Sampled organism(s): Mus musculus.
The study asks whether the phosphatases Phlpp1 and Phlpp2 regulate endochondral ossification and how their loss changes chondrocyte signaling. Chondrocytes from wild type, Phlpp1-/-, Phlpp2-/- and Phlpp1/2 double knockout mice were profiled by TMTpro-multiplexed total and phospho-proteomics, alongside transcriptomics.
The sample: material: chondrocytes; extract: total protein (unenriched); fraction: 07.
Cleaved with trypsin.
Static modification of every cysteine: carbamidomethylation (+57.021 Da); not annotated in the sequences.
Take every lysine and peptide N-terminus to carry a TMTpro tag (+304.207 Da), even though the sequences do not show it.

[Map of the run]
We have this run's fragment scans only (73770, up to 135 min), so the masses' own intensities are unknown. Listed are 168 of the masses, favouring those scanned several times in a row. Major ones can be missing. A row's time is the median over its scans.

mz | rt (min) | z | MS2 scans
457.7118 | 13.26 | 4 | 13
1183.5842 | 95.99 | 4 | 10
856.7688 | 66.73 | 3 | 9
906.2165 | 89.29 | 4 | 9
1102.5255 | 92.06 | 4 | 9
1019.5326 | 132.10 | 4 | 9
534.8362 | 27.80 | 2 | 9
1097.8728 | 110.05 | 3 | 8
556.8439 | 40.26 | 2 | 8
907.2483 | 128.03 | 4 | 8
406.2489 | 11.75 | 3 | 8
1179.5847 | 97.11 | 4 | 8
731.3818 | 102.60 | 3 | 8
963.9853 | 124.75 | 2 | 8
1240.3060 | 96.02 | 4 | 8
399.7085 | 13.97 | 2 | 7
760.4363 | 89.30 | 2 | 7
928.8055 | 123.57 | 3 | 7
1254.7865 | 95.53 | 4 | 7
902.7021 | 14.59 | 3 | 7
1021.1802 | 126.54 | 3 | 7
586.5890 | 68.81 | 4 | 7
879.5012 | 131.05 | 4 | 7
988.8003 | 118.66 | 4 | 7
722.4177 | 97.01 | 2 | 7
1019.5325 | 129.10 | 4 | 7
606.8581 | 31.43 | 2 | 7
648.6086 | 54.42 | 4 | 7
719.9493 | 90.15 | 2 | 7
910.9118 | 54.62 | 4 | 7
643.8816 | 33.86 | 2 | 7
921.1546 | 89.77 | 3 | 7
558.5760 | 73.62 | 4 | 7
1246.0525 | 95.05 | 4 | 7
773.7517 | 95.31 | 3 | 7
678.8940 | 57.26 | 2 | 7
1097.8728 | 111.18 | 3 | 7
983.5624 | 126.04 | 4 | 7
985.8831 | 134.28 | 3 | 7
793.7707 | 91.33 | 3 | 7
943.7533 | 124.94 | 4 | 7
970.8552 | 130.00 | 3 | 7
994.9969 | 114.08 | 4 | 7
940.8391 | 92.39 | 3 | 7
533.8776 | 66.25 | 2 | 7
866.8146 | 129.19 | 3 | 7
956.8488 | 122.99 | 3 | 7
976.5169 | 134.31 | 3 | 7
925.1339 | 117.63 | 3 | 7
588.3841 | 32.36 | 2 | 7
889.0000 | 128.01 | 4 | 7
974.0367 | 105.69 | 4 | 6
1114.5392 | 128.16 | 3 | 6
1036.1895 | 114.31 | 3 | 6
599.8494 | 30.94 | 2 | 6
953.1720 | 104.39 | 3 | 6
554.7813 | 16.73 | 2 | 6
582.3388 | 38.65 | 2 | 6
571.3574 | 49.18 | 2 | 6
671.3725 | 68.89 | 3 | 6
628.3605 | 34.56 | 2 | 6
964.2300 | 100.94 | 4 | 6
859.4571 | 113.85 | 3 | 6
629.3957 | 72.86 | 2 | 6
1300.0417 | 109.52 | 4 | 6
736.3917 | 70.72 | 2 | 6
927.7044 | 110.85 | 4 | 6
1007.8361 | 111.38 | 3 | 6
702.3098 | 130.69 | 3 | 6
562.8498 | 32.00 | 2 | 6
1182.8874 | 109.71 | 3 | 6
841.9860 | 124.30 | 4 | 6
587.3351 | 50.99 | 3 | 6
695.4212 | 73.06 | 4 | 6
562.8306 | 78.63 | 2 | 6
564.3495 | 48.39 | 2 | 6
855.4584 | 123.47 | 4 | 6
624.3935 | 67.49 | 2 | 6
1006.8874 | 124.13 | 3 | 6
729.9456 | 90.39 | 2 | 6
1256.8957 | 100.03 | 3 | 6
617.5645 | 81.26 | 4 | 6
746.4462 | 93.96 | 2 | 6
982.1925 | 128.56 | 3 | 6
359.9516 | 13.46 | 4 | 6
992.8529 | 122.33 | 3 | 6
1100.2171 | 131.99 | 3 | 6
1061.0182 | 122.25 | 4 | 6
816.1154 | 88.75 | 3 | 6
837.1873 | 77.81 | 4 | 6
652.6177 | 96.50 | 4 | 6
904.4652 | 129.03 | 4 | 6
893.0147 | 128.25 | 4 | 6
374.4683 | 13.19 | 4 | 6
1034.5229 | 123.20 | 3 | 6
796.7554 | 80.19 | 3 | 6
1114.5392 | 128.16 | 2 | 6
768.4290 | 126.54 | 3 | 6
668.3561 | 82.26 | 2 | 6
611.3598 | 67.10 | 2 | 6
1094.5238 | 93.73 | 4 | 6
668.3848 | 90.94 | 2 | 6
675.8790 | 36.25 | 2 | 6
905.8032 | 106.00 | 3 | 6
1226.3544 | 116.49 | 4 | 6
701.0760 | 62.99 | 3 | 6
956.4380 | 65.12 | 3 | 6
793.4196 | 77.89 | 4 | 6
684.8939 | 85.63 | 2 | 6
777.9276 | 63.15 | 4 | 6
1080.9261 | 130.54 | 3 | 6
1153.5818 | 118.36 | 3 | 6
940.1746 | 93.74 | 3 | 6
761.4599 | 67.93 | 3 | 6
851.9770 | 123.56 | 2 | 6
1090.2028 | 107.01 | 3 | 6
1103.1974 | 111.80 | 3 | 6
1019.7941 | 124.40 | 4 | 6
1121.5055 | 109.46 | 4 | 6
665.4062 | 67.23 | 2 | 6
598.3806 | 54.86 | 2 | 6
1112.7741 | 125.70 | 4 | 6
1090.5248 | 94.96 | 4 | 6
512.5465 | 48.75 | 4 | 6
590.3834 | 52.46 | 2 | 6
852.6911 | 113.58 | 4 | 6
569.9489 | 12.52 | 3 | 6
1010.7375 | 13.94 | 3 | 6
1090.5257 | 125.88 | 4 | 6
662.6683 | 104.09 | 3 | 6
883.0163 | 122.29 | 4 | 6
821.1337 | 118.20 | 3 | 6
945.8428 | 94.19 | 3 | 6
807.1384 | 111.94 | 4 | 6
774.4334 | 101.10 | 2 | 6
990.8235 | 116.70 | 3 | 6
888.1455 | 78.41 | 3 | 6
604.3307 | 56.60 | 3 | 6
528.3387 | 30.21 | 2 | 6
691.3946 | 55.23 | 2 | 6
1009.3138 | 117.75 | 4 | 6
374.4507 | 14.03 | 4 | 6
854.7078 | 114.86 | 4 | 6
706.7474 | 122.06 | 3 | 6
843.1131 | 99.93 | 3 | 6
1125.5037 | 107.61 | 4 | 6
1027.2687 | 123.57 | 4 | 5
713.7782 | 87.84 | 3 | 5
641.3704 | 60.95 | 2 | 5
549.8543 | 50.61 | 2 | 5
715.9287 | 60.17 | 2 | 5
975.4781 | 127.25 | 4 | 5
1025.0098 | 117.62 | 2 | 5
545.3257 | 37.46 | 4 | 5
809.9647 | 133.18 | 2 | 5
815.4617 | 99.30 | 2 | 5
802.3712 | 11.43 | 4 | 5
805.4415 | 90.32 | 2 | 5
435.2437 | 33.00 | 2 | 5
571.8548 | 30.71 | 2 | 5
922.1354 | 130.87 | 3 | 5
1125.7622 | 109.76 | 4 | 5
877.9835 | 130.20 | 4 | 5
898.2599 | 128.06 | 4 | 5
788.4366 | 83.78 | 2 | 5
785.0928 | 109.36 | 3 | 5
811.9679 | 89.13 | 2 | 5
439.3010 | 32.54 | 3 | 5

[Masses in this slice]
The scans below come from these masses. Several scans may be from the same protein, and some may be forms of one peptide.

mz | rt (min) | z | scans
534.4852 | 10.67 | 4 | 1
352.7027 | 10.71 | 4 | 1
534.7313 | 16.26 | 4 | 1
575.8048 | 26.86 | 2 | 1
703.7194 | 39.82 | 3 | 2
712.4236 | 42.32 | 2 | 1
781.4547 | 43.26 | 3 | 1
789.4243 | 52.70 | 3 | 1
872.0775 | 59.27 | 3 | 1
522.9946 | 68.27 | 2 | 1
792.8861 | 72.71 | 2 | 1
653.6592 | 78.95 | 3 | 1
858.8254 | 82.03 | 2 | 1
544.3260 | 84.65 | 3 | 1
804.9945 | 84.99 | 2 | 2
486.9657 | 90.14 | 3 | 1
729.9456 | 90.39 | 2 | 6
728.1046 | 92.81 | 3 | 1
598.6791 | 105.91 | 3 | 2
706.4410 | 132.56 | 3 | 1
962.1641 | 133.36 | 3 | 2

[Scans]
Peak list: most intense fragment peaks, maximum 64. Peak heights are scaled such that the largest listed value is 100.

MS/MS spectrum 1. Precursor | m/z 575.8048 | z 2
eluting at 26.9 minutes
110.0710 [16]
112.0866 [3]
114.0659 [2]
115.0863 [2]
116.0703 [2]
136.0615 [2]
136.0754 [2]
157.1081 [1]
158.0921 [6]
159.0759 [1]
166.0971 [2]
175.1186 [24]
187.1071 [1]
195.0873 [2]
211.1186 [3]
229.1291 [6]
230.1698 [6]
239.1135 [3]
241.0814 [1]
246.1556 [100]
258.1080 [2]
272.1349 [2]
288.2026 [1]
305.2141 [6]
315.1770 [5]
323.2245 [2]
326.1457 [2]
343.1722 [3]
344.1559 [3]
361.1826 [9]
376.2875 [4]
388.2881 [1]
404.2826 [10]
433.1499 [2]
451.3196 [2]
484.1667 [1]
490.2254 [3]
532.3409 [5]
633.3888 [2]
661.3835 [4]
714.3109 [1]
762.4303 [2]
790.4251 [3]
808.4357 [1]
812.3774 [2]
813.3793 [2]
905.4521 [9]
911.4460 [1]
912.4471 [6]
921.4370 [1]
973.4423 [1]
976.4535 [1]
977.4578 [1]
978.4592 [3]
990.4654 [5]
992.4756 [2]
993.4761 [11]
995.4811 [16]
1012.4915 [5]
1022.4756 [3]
Possible sequences:
1. VQEEN[Deamidated]AR (99%)
Protein: Transport and Golgi organization protein 1 homolog (Mia3, Q8BI84)
Marked peaks:
imm R-NH3	112.0866
y1-H2O	157.1081
y1-NH3	158.0921
y1	175.1186
y2-NH3	229.1291
y2	246.1556
internal QE	258.1080
tag ion	305.2141
y3-H2O	343.1722
y3-NH3	344.1559
y3	361.1826
a1	376.2875
b1	404.2826
y4	490.2254
b2	532.3409
a3	633.3888
b3	661.3835
a4	762.4303
b4	790.4251
b5	905.4521

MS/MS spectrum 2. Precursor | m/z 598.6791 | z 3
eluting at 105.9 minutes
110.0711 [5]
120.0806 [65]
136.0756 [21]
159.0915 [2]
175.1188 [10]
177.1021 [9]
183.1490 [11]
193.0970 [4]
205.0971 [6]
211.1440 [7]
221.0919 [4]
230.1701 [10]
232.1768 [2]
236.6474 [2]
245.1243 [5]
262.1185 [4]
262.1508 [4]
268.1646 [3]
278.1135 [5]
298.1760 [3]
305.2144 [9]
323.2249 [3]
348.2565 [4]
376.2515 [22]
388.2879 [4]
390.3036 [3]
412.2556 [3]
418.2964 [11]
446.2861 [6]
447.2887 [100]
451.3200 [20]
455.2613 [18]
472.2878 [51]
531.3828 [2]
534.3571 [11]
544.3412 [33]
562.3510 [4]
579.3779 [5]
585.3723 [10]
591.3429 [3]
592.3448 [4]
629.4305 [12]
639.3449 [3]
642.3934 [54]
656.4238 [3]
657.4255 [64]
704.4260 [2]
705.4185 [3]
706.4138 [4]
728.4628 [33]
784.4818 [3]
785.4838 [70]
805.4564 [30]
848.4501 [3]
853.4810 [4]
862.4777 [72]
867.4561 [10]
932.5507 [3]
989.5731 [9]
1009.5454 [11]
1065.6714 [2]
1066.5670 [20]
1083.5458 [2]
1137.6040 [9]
Possible sequences:
1. AAPLAGFGYGLPISR (99%)
Protein: [Pyruvate dehydrogenase (acetyl-transferring)] kinase isozyme 3, mitochondrial (Pdk3, Q922H2)
Marked peaks:
imm F	120.0806
imm Y	136.0756
y1	175.1188
internal GF-CO	177.1021
internal PL-CO	183.1490
internal GY-CO	193.0970
internal GF	205.0971
internal PL	211.1440
internal GY	221.0919
y4²⁺	236.6474
y2-NH3	245.1243
internal GFG	262.1185
y2	262.1508
internal GLP	268.1646
internal GYG	278.1135
internal PIS	298.1760
tag ion	305.2144
a1	348.2565
b1	376.2515
b2	447.2887
y4-NH3	455.2613
y4	472.2878
b3	544.3412
y5	585.3723
a4	629.4305
y6	642.3934
b4	657.4255
b5	728.4628
b6	785.4838
y7	805.4564
y8	862.4777
b7	932.5507
b8	989.5731
y9	1009.5454
y10	1066.5670
y11	1137.6040

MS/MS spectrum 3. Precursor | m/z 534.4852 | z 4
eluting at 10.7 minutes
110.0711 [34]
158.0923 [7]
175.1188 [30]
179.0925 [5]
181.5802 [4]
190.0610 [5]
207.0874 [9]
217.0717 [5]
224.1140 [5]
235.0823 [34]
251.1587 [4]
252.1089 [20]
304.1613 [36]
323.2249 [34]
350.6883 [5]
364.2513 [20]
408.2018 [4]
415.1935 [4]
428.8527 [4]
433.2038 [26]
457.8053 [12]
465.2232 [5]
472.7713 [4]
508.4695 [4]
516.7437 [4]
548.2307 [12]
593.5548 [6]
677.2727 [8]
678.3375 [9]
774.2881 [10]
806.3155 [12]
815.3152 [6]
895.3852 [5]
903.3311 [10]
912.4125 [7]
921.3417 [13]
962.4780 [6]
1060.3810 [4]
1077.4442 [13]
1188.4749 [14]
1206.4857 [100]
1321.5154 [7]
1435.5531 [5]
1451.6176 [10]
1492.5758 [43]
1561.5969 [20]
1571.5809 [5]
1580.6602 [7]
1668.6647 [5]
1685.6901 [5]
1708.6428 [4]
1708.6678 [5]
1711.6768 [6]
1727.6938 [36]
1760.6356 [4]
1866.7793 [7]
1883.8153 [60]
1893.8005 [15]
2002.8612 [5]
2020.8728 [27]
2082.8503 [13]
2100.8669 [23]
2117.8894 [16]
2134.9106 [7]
Possible sequences:
1. NHSGNDERDEEDEER (99%)
Protein: PHD finger protein 6 (Phf6, Q9D4J7)
Marked peaks:
imm H	110.0711
y1-NH3	158.0923
y1	175.1188
y2	304.1613
b4²⁺	350.6883
y3-H2O	415.1935
y3	433.2038
b6²⁺	465.2232
y4	548.2307
y5	677.2727
y6	806.3155
y7-H2O	903.3311
b6-NH3	912.4125
y7	921.3417
y8	1077.4442
y9-H2O	1188.4749
y9	1206.4857
y10	1321.5154
y11	1435.5531
y12	1492.5758
y13-H2O	1561.5969
b12-NH3	1685.6901
parent	2134.9106

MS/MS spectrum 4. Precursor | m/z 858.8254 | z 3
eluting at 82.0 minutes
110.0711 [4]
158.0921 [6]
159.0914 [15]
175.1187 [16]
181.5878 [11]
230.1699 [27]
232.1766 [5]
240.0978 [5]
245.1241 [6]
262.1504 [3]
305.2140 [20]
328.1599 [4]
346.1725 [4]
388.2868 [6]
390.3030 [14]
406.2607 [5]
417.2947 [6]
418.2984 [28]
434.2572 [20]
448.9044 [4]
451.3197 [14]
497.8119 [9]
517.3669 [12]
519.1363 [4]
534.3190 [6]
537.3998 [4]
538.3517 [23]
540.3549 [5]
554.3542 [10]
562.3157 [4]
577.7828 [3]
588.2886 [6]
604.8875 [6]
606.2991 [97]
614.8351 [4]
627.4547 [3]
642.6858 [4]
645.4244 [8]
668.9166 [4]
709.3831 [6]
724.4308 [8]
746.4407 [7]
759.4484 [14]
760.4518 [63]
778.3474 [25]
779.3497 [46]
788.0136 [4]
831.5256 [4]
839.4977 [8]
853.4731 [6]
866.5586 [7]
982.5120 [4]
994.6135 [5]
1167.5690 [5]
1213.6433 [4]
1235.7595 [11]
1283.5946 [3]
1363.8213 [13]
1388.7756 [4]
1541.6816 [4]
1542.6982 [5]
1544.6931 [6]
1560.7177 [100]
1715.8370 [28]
Possible sequences:
1. KEQLQQQVEEWSK picked at isotope +2 (98%)
Protein: Transport and Golgi organization protein 1 homolog (Mia3, Q8BI84)
Marked peaks:
imm W	159.0914
tag ion	305.2140
y1	451.3197
b3²⁺	497.8119
y2	538.3517
b4²⁺	554.3542
y3	724.4308
b7²⁺	746.4407
y4	853.4731
b2	866.5586
y5	982.5120
b3	994.6135
b5	1235.7595
b6	1363.8213

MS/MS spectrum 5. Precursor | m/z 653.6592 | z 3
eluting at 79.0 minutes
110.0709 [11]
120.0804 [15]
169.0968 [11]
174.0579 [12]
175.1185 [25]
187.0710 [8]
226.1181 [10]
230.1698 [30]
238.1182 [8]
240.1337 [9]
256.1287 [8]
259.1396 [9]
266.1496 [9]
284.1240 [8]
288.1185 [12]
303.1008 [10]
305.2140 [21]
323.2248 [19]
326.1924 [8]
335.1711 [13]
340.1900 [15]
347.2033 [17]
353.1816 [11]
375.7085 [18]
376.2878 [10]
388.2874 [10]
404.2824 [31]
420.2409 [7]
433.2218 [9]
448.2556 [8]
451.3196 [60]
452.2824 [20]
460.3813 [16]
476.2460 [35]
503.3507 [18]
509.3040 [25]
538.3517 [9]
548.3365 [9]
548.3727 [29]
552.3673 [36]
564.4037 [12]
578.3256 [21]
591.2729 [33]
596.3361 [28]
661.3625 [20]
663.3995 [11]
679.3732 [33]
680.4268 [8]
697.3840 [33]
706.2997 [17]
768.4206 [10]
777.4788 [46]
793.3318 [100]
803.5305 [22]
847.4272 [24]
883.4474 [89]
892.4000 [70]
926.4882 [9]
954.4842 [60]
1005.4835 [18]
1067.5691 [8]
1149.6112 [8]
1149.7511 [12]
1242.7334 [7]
Possible sequences:
1. FGSTADALVSDDEATR (99%)
Protein: Transport and Golgi organization protein 1 homolog (Mia3, Q8BI84)
Marked peaks:
imm F	120.0804
y1	175.1185
internal AD	187.0710
y2-NH3	259.1396
internal TAD	288.1185
tag ion	305.2140
y3	347.2033
b1	452.2824
y4	476.2460
b2	509.3040
b3-H2O	578.3256
y5	591.2729
b3	596.3361
b4-H2O	679.3732
b4	697.3840
y6	706.2997
b5	768.4206
y7	793.3318
b6	883.4474
y8	892.4000
a7	926.4882
b7	954.4842
y9	1005.4835
b8	1067.5691

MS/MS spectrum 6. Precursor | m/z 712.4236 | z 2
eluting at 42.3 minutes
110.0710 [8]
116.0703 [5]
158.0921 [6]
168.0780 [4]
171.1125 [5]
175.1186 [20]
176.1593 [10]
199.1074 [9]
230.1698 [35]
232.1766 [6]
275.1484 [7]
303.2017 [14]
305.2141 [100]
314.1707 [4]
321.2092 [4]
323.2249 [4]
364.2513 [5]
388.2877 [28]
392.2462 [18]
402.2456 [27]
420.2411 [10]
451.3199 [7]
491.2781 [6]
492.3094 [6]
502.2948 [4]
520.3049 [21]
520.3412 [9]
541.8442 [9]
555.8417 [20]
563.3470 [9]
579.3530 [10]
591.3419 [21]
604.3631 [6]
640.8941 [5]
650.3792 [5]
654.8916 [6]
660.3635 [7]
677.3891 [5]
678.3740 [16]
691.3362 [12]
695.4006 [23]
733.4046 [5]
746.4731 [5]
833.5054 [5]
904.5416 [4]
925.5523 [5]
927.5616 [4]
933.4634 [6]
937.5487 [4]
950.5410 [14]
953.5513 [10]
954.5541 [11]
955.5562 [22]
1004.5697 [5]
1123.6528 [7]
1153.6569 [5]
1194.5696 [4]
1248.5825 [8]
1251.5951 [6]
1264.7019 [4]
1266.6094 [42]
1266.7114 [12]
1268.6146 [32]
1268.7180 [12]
Possible sequences:
1. SQASKPTP (99%)
Protein: Transport and Golgi organization protein 1 homolog (Mia3, Q8BI84)
Marked peaks:
y1	116.0703
y2-H2O	199.1074
tag ion	305.2141
y3	314.1707
a1	364.2513
b1	392.2462
a2	492.3094
b2-H2O	502.2948
b2	520.3049
b5²⁺	555.8417
a3	563.3470
b3	591.3419
b6²⁺	604.3631
a4	650.3792
b7²⁺	654.8916
b4-H2O	660.3635
b4	678.3740
y4	746.4731
y5	833.5054
y6	904.5416
Another precursor seems to contribute: GELESSDQVR, 2+, precursor 712.37. Ions: y1 175.1186, y3 402.2456, b2 491.2781, y6 691.3362, b4 733.4046, y8 933.4634

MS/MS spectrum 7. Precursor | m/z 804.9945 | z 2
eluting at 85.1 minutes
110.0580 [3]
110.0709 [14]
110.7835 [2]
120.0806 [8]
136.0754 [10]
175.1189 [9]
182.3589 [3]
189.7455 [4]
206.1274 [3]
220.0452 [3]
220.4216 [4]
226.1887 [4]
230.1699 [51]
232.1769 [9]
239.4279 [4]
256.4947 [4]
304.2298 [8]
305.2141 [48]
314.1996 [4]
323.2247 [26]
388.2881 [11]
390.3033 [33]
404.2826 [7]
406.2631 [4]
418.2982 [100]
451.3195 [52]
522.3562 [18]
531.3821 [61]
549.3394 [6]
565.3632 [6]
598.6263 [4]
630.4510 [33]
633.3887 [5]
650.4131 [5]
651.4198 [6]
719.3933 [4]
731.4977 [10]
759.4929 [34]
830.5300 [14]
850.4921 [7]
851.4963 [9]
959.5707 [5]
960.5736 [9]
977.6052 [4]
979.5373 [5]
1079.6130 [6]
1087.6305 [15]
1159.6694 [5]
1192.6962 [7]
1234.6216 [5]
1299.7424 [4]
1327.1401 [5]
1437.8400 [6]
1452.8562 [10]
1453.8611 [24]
Possible sequences:
1. LLVEAEQAK (99%)
Protein: Hyaluronan and proteoglycan link protein 1 (Hapln1, Q9QUP5)
Marked peaks:
tag ion	305.2141
a1	390.3033
b1	418.2982
y1	451.3195
y2	522.3562
b2	531.3821
b3	630.4510
y3-NH3	633.3887
y3	650.4131
a4	731.4977
b4	759.4929
b5	830.5300
y5	850.4921
b6	959.5707
y6	979.5373
b7	1087.6305

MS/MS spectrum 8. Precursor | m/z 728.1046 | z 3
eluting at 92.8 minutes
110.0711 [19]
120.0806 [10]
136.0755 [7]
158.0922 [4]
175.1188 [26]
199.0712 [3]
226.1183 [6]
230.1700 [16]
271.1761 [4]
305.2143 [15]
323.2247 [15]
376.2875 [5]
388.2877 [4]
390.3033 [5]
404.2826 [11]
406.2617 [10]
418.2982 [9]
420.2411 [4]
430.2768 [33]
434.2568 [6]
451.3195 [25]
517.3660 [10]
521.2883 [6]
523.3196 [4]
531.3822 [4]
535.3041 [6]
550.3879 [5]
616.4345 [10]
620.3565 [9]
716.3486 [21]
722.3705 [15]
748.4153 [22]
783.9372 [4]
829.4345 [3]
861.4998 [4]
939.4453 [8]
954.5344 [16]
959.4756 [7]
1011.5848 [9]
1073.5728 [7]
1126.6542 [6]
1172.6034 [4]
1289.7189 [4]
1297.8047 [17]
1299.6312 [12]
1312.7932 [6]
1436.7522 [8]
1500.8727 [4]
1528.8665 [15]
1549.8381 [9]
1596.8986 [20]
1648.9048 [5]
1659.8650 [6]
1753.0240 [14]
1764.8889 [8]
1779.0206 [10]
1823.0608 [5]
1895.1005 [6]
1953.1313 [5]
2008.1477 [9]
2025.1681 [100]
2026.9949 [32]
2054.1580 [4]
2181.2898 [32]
Possible sequences:
1. VLVLGATNRPQALDAALR (90%)
Protein: ATPase family gene 2 protein homolog A (Afg2a, Q3UMC0)
Marked peaks:
y1-NH3	158.0922
y1	175.1188
y2-NH3	271.1761
tag ion	305.2143
a1	376.2875
b1	404.2826
y8-H2O²⁺	420.2411
y4	430.2768
b2	517.3660
b3	616.4345
y15²⁺	783.9372
y9	954.5344
y14-NH3	1436.7522
y15-NH3	1549.8381
y16-NH3	1648.9048
b14	1753.0240
y17	1779.0206
b16	1895.1005

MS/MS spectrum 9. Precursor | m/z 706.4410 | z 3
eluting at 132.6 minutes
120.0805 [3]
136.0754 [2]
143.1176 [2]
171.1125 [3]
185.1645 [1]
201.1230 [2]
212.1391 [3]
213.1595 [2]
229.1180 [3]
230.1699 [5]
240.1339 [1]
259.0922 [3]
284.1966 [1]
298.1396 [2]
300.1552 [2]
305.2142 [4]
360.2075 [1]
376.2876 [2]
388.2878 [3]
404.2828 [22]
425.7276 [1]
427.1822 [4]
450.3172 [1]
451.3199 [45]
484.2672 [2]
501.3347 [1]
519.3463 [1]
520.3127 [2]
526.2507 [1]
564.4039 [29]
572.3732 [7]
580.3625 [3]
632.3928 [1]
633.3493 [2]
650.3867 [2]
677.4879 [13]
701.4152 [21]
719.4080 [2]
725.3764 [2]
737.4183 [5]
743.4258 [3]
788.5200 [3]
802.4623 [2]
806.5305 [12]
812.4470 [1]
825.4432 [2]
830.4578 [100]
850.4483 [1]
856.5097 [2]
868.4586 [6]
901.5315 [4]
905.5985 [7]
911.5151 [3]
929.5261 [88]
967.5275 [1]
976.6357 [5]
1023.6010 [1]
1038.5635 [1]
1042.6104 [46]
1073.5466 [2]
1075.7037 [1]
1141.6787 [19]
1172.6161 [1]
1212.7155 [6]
Possible sequences:
1. VPAEEVLVAVELLK (99%)
Protein: Charged multivesicular body protein 7 (Chmp7, Q8R1T1)
Marked peaks:
internal VA-CO	143.1176
internal VA	171.1125
internal VL-CO	185.1645
internal EV-CO	201.1230
internal VL	213.1595
internal EV	229.1180
internal EE	259.0922
internal LVA	284.1966
internal PAE	298.1396
internal AVE	300.1552
tag ion	305.2142
a1	376.2876
b1	404.2828
internal PAEE	427.1822
y1	451.3199
b2	501.3347
internal PAEEV	526.2507
y2	564.4039
b3	572.3732
y3	677.4879
b4	701.4152
y4-H2O	788.5200
a5	802.4623
y4	806.5305
b5-H2O	812.4470
b5	830.4578
a6	901.5315
y5	905.5985
b6-H2O	911.5151
b6	929.5261
y6	976.6357
b7	1042.6104
y7	1075.7037
b8	1141.6787
b9	1212.7155

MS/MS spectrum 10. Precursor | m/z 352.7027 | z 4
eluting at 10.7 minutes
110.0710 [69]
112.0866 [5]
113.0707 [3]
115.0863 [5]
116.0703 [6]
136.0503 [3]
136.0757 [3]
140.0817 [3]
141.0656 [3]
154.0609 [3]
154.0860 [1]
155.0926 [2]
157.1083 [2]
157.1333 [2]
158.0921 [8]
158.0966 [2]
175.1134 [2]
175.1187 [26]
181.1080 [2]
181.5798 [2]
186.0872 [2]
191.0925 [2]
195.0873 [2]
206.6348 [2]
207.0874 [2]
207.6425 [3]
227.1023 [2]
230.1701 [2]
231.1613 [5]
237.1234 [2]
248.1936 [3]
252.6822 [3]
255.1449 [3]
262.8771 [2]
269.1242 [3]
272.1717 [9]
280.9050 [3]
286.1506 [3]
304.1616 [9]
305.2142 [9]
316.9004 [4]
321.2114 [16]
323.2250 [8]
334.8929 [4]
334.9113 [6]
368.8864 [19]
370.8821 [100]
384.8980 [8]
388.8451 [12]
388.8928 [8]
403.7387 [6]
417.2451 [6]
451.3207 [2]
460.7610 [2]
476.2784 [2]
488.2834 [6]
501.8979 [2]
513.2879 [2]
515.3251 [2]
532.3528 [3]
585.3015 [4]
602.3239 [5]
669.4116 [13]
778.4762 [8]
Possible sequences:
1. RAHHNALER (99%)
Protein: Protein max (Max, P28574)
Marked peaks:
imm H	110.0710
imm R-NH3	112.0866
y1-H2O	157.1083
y1-NH3	158.0921
y1	175.1187
b1²⁺	231.1613
y2-H2O	286.1506
y2	304.1616
tag ion	305.2142
b7³⁺	368.8864
b4²⁺	403.7387
y3	417.2451
b5²⁺	460.7610
y4	488.2834
b2-NH3	515.3251
b2	532.3528
y5-NH3	585.3015
y5	602.3239
b3	669.4116

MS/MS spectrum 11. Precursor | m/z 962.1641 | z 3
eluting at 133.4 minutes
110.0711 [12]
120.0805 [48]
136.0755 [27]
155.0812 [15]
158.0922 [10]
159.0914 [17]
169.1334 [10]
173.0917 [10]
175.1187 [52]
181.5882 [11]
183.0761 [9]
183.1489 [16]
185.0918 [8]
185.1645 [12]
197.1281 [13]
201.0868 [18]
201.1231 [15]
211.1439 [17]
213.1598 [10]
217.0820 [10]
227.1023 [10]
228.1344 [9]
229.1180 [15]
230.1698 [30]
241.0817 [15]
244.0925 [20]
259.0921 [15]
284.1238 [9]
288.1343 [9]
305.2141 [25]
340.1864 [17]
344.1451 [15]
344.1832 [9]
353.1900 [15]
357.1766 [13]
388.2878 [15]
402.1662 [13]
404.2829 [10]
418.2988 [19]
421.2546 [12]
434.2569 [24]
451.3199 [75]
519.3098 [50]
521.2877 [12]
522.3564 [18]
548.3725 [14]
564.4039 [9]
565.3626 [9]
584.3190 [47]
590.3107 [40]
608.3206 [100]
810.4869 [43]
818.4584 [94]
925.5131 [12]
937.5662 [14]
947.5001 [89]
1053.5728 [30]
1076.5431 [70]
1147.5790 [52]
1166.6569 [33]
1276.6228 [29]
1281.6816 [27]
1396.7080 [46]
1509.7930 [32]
Possible sequences:
1. ESSPLEEAEVLDDIQDLIYFVR (99%)
Protein: Transport and Golgi organization protein 1 homolog (Mia3, Q8BI84)
Marked peaks:
imm F	120.0805
imm Y	136.0755
y1-NH3	158.0922
internal EA-CO	173.0917
y1	175.1187
internal EA-H2O	183.0761
internal PL-CO	183.1489
internal SP	185.0918
internal VL-CO	185.1645
internal EA	201.0868
internal EV-CO	201.1231
internal PL	211.1439
internal VL	213.1598
internal EV	229.1180
internal EE-H2O	241.0817
internal QD	244.0925
internal EE	259.0921
tag ion	305.2141
internal PLE	340.1864
internal LDD	344.1451
internal DIQ	357.1766
y3	421.2546
b1	434.2569
b2	521.2877
y4	584.3190
b3-H2O	590.3107
b3	608.3206
y6	810.4869
b5	818.4584
y7	925.5131
b6	947.5001
y8	1053.5728
b7	1076.5431
b8	1147.5790
y9	1166.6569
b9	1276.6228
y10	1281.6816
y11	1396.7080
y12	1509.7930

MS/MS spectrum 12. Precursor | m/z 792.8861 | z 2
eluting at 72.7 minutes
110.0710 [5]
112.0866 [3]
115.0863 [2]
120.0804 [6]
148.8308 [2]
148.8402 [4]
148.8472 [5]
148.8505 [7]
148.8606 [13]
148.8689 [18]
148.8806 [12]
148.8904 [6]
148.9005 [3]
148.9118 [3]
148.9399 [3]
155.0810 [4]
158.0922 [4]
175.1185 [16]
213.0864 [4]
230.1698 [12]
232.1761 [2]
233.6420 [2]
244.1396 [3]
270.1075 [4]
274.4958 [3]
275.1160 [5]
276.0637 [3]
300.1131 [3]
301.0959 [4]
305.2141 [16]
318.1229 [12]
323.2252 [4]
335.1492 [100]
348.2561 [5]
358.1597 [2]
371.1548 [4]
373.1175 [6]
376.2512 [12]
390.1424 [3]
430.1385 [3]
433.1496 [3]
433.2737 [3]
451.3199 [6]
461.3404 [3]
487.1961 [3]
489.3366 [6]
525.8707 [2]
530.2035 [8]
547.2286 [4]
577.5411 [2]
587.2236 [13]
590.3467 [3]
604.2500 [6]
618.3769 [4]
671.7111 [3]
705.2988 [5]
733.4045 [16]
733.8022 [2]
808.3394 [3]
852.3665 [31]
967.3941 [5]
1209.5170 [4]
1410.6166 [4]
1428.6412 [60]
Possible sequences:
1. ALEDFTGPDCR (99%)
Protein: Transport and Golgi organization protein 1 homolog (Mia3, Q8BI84)
Marked peaks:
imm R-NH3	112.0866
imm F	120.0804
internal GP	155.0810
y1-NH3	158.0922
y1	175.1185
internal PD	213.0864
internal GPD	270.1075
internal DC	276.0637
tag ion	305.2141
y2-NH3	318.1229
y2	335.1492
a1	348.2561
internal LED	358.1597
internal TGPD	371.1548
internal PDC	373.1175
b1	376.2512
internal GPDC	430.1385
y3-NH3	433.1496
a2	461.3404
b2	489.3366
y4-NH3	530.2035
y4	547.2286
y5-NH3	587.2236
y5	604.2500
b3	618.3769
y6	705.2988
b4	733.4045
y7	852.3665
y8	967.3941
y10	1209.5170

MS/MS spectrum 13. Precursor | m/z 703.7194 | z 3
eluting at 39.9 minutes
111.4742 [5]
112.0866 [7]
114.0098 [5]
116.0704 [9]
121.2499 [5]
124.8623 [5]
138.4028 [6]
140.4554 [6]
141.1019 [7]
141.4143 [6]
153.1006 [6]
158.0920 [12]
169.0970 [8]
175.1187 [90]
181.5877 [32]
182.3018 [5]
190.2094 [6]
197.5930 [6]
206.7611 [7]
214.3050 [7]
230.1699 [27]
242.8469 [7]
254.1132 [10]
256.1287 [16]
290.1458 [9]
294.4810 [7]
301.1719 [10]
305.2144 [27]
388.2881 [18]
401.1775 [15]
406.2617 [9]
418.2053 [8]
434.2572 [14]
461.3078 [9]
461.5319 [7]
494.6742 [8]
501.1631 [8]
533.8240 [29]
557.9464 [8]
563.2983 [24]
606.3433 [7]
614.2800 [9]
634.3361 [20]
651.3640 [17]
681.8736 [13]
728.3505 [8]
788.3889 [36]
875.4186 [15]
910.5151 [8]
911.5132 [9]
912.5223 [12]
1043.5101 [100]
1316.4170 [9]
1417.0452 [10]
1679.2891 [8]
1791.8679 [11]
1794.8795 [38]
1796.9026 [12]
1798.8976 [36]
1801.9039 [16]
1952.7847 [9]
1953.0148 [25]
Possible sequences:
1. EEAKPASPSSVQDR (99%)
Protein: Transport and Golgi organization protein 1 homolog (Mia3, Q8BI84)
Marked peaks:
imm R-NH3	112.0866
internal PA-CO	141.1019
y1-NH3	158.0920
internal PA	169.0970
y1	175.1187
internal PAS	256.1287
y2	290.1458
tag ion	305.2144
y3-NH3	401.1775
a1	406.2617
y3	418.2053
b1	434.2572
b4²⁺	533.8240
b2	563.2983
a3	606.3433
internal PSSVQD	614.2800
b3	634.3361
y7	788.3889
y8	875.4186
y10	1043.5101

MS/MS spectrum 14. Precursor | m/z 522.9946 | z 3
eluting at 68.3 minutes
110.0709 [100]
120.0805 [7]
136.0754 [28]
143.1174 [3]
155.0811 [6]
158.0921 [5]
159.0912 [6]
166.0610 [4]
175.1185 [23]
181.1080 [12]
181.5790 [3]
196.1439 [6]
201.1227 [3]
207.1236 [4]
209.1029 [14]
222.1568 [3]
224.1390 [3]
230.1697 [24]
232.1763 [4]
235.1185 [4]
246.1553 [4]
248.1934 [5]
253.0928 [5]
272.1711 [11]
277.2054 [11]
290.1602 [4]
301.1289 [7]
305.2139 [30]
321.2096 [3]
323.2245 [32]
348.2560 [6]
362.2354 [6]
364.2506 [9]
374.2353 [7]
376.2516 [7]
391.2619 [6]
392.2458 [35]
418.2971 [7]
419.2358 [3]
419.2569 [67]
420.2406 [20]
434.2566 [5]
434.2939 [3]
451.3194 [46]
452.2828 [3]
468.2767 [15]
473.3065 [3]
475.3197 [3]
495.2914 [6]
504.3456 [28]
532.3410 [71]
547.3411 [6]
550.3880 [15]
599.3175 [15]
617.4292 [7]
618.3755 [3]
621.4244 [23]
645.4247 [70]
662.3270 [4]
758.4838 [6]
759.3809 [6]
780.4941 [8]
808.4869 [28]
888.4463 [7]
Possible sequences:
1. NIIYHAVK picked at isotope +1 (50%)
2. NILYHAVK picked at isotope +1 (50%)
The sequence fits with Ile and with Leu.
Protein: Lysine-specific demethylase 3B (Kdm3b, Q6ZPY7) (or a close relative)
Marked peaks, taking the likeliest candidate:
imm H	110.0709
imm Y	136.0754
internal HA-CO	181.1080
internal HA	209.1029
internal YH	301.1289
tag ion	305.2139
a1	391.2619
b1	419.2569
y1-NH3	434.2939
y1	451.3194
a2	504.3456
b2	532.3410
y2	550.3880
a3	617.4292
y3	621.4244
b3	645.4247
y4	758.4838
a4	780.4941
b4	808.4869

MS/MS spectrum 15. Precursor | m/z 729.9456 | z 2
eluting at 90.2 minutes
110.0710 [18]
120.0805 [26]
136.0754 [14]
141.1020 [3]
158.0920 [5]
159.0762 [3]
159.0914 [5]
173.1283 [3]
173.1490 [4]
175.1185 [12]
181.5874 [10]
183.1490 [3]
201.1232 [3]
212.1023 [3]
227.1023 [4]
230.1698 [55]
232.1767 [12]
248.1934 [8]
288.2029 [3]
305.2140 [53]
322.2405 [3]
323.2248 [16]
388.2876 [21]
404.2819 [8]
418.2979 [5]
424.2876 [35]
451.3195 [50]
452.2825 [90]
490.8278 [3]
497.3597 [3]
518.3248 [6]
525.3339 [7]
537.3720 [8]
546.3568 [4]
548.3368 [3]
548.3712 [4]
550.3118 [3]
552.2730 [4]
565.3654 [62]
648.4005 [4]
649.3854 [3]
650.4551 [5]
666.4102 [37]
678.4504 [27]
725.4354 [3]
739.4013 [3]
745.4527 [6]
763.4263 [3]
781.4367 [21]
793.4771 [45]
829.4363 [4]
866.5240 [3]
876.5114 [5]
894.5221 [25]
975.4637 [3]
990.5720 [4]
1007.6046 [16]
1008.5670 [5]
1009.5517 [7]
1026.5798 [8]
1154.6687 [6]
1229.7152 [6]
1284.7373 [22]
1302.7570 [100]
Possible sequences:
1. FLLDTNK (65%)
2. FIIDNTK (35%)
Another sequence also explains some of the peaks.
Protein: DNA replication licensing factor MCM6 (Mcm6, P97311), if the peptide is right
Marked peaks, taking the likeliest candidate:
imm F	120.0805
tag ion	305.2140
a1	424.2876
y1	451.3195
b1	452.2825
a2	537.3720
y2-NH3	548.3368
b2	565.3654
y3-H2O	648.4005
y3-NH3	649.3854
a3	650.4551
y3	666.4102
b3	678.4504
y4-H2O	763.4263
y4	781.4367
b4	793.4771
a5	866.5240
b5-H2O	876.5114
b5	894.5221
y6	1007.6046
b6	1008.5670

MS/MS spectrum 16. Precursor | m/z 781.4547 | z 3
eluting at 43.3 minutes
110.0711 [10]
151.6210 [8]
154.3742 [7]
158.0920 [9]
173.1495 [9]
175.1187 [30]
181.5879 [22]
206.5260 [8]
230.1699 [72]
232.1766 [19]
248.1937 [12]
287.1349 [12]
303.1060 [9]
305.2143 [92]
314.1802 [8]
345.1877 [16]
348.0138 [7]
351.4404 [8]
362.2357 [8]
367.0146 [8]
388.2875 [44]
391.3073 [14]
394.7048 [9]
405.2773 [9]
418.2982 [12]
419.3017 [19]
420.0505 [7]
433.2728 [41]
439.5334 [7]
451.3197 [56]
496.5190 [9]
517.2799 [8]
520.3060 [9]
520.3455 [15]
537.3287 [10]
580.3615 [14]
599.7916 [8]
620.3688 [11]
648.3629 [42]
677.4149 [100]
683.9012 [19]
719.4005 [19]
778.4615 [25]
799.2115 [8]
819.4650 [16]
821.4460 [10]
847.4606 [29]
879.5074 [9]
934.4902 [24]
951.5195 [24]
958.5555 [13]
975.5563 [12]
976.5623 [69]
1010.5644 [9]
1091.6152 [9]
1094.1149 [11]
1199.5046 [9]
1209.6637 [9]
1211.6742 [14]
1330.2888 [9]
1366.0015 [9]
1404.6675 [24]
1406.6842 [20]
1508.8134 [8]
Possible sequences:
1. QSQAQSKPTTPEK (99%)
Protein: Brefeldin A-inhibited guanine nucleotide-exchange protein 2 (Arfgef2, A2A5R2)
Marked peaks:
internal SQA	287.1349
tag ion	305.2143
a1	405.2773
b1	433.2728
y1	451.3197
b2	520.3060
y2	580.3615
a3	620.3688
b3	648.3629
y3	677.4149
b7²⁺	683.9012
b4	719.4005
y4	778.4615
a5	819.4650
b5	847.4606
y5	879.5074
b6	934.4902
y6-H2O	958.5555
y6	976.5623

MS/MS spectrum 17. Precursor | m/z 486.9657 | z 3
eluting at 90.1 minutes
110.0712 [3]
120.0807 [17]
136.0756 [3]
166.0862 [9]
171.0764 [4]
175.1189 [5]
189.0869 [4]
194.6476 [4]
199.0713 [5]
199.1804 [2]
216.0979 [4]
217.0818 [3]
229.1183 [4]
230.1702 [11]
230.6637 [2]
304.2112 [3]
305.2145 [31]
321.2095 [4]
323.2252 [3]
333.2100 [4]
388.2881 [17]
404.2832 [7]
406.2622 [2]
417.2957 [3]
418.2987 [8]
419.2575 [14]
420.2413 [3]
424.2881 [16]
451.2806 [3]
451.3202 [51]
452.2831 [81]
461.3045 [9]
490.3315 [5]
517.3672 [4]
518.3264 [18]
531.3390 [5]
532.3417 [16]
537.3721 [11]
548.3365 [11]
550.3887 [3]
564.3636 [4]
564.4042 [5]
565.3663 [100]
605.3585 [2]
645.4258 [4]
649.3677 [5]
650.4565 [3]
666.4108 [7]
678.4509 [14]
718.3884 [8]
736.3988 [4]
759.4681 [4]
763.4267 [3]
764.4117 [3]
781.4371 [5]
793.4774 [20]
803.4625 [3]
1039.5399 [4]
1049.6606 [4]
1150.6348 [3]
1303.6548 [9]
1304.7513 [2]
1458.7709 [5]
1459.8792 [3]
Possible sequences:
1. FIIDNTK (45%)
2. FLLDTNK (30%)
Another sequence also explains some of the peaks.
Marked peaks, taking the likeliest candidate:
imm F	120.0807
internal NT	216.0979
internal ID	229.1183
tag ion	305.2145
a1	424.2881
y1	451.3202
b1	452.2831
a2	537.3721
b2	565.3663
a3	650.4565
y3	666.4108
b3	678.4509
y4-H2O	763.4267
y4-NH3	764.4117
y4	781.4371
b4	793.4774

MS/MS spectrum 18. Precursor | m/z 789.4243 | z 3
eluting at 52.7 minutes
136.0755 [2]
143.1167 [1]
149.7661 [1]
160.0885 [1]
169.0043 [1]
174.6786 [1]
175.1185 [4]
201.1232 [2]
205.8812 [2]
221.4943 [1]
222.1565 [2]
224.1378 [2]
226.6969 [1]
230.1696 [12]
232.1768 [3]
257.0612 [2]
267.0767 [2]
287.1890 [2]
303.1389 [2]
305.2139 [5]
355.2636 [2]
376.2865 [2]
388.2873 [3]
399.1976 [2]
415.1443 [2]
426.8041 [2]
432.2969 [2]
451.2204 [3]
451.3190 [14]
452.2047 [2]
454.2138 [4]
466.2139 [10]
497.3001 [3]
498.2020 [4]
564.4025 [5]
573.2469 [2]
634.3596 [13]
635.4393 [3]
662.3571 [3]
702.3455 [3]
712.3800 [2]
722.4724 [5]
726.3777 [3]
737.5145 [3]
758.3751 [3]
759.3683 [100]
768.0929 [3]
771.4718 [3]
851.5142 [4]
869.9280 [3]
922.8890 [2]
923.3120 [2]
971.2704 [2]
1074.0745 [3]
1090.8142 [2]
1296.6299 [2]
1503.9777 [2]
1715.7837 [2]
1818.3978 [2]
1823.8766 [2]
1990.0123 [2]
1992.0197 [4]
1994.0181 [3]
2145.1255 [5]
Possible sequences:
1. KM[Oxidation]EEEEDESALK (90%)
Protein: DNA replication licensing factor MCM6 (Mcm6, P97311)
Marked peaks:
tag ion	305.2139
y1	451.3190
y2	564.4025
y3	635.4393
y4	722.4724
b1	737.5145
b7²⁺	758.3751
parent-CH4SO³⁺	768.0929
y5	851.5142

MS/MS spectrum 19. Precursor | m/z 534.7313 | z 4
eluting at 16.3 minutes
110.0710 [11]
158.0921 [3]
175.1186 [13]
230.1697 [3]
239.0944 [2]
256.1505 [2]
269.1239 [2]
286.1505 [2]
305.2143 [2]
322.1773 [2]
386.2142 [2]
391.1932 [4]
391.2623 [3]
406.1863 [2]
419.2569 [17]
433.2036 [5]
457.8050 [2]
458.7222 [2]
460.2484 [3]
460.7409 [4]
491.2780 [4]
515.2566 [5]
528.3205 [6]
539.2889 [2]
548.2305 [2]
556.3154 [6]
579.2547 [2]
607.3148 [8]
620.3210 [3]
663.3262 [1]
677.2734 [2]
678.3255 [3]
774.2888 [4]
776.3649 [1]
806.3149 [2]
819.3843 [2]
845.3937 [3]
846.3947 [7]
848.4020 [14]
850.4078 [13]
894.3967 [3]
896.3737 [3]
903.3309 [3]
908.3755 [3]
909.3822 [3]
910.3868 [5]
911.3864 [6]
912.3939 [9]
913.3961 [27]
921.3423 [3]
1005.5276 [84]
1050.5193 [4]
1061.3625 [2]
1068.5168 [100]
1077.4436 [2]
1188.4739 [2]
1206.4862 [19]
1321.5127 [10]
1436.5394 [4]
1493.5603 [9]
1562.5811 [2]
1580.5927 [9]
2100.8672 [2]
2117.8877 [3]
Relative to scan 3, this peptide measures about 0.98 Da heavier. Recurring here: scan 3's y3, y4, y5, y6, y7, y8, y9 and y10. Shifted by that mass: that scan's y11 to 1436.5394, y12 to 1493.5603.
Possible sequences:
1. NHSGN[Deamidated]DERDEEDEER (98%)
Protein: PHD finger protein 6 (Phf6, Q9D4J7)
Marked peaks:
imm H	110.0710
y1-NH3	158.0921
y1	175.1186
y2-H2O	286.1505
tag ion	305.2143
b3²⁺	322.1773
a1	391.2623
b1	419.2569
y3	433.2036
a2	528.3205
b2-NH3	539.2889
y4	548.2305
b2	556.3154
y5	677.2734
y6	806.3149
y7-H2O	903.3309
b6-NH3	913.3961
y7	921.3423
y8	1077.4436
y9-H2O	1188.4739
y9	1206.4862
y10	1321.5127
y11	1436.5394
y12	1493.5603
y13-H2O	1562.5811
y13	1580.5927

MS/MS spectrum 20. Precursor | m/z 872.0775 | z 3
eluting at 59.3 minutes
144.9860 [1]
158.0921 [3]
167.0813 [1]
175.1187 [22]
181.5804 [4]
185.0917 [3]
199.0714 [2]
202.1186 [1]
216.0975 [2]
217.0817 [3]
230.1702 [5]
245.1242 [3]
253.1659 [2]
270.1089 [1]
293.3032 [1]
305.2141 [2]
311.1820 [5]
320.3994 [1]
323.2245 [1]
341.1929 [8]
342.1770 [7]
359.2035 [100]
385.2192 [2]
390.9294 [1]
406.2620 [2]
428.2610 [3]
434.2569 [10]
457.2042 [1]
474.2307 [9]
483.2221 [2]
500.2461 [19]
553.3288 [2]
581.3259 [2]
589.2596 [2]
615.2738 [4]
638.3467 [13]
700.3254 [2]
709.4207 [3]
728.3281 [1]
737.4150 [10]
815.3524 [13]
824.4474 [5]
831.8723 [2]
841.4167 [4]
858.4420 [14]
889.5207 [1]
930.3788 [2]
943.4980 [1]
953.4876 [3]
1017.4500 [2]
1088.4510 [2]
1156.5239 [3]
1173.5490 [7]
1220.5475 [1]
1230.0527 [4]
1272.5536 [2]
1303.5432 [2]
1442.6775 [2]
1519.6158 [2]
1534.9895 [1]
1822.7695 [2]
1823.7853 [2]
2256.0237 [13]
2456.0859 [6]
Possible sequences:
1. EFGVSESQGTDAEDLRDDPSR (99%)
Protein: Transport and Golgi organization protein 1 homolog (Mia3, Q8BI84)
Marked peaks:
y1-NH3	158.0921
internal PS-H2O	167.0813
y1	175.1187
internal PS	185.0917
internal SE-H2O	199.0714
internal SQ	216.0975
internal SE	217.0817
y2-NH3	245.1242
tag ion	305.2141
y3-H2O	341.1929
y3-NH3	342.1770
y3	359.2035
internal DLR	385.2192
a1	406.2620
b1	434.2569
y4-NH3	457.2042
y4	474.2307
internal DLRD	500.2461
a2	553.3288
b2	581.3259
y5	589.2596
b3	638.3467
a4	709.4207
y6-NH3	728.3281
b4	737.4150
b5	824.4474
y7-NH3	841.4167
y7	858.4420
b6	953.4876
y19²⁺	1017.4500
y10-NH3	1156.5239
y10	1173.5490
b20²⁺	1220.5475
b18	2256.0237

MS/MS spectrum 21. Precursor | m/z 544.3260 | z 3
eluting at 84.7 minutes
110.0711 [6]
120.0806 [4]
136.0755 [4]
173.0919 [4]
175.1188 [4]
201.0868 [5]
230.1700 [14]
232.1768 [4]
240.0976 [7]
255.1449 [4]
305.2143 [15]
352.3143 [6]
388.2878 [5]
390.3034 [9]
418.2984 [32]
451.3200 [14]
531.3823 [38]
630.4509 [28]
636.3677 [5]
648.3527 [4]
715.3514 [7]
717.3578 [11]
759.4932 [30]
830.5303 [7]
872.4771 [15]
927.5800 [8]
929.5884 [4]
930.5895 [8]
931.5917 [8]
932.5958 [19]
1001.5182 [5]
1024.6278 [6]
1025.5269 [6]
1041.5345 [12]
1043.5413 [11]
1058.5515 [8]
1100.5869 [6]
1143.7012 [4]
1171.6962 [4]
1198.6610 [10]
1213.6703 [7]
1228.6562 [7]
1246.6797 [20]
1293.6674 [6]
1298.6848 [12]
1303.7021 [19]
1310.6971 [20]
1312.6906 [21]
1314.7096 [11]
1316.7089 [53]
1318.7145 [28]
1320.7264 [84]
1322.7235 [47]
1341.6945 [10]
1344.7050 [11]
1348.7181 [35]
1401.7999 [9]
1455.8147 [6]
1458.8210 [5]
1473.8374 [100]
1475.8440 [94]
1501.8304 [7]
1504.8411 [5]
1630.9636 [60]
Compared with scan 7, the neutral mass is about 21.98 Da heavier. Recurring here: scan 7's b1, b2, b3, b4, b5 and y1. Moved by the same mass: that scan's y5 to 872.4771, y6 to 1001.5182.
Possible sequences:
1. LLVEAEQAK with a sodium ion in place of a proton (+21.982 Da) (unlocalised) (90%)
Protein: Hyaluronan and proteoglycan link protein 1 (Hapln1, Q9QUP5)
Marked peaks:
tag ion	305.2143
a1	390.3034
b1	418.2984
y1	451.3200
b2	531.3823
b3	630.4509
b4	759.4932
b5	830.5303
y5	872.4771
y6	1001.5182
y7	1100.5869
y8	1213.6703
parent	1630.9636

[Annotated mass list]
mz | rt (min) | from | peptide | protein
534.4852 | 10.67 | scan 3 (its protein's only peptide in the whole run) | NHSGNDERDEEDEER | Phf6 (rests on one peptide)
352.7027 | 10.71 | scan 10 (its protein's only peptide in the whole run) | RAHHNALER | Max (rests on one peptide)
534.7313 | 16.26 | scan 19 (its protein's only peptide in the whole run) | NHSGN[Deamidated]DERDEEDEER | Phf6 (rests on one peptide)
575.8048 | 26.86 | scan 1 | VQEEN[Deamidated]AR | Mia3
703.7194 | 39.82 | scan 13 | EEAKPASPSSVQDR | Mia3
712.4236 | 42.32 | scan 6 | SQASKPTP | Mia3
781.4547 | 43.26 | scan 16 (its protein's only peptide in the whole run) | QSQAQSKPTTPEK | Arfgef2 (rests on one peptide)
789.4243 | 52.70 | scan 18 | KM[Oxidation]EEEEDESALK | Mcm6
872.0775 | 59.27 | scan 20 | EFGVSESQGTDAEDLRDDPSR | Mia3
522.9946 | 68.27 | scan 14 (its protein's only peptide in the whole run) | NIIYHAVK picked at isotope +1 (I or L uncertain) | Kdm3b (or a close relative) (rests on one peptide)
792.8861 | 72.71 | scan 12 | ALEDFTGPDCR | Mia3
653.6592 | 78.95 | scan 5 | FGSTADALVSDDEATR | Mia3
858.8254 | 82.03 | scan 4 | KEQLQQQVEEWSK picked at isotope +2 | Mia3
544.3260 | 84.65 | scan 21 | LLVEAEQAK plus a sodium ion in place of a proton (+21.982 Da), site not determined | Hapln1
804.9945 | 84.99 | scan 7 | LLVEAEQAK | Hapln1
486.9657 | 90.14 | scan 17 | FIIDNTK (only a guess) | -
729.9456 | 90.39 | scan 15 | FLLDTNK (uncertain) | Mcm6, if the peptide is right
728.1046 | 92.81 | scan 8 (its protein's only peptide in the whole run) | VLVLGATNRPQALDAALR | Afg2a (rests on one peptide)
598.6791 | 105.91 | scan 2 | AAPLAGFGYGLPISR | Pdk3
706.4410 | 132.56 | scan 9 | VPAEEVLVAVELLK | Chmp7
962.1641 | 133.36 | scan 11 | ESSPLEEAEVLDDIQDLIYFVR | Mia3

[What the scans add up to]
- Scans 1, 4, 5, 6, 11, 12, 13 and 20: 8 peptides of Transport and Golgi organization protein 1 homolog (Mia3, Q8BI84). These scans cover residues 52-62, 281-296, 865-885, 989-1010, 1376-1382, 1387-1399 and 1909-1930 of its 1930 residues.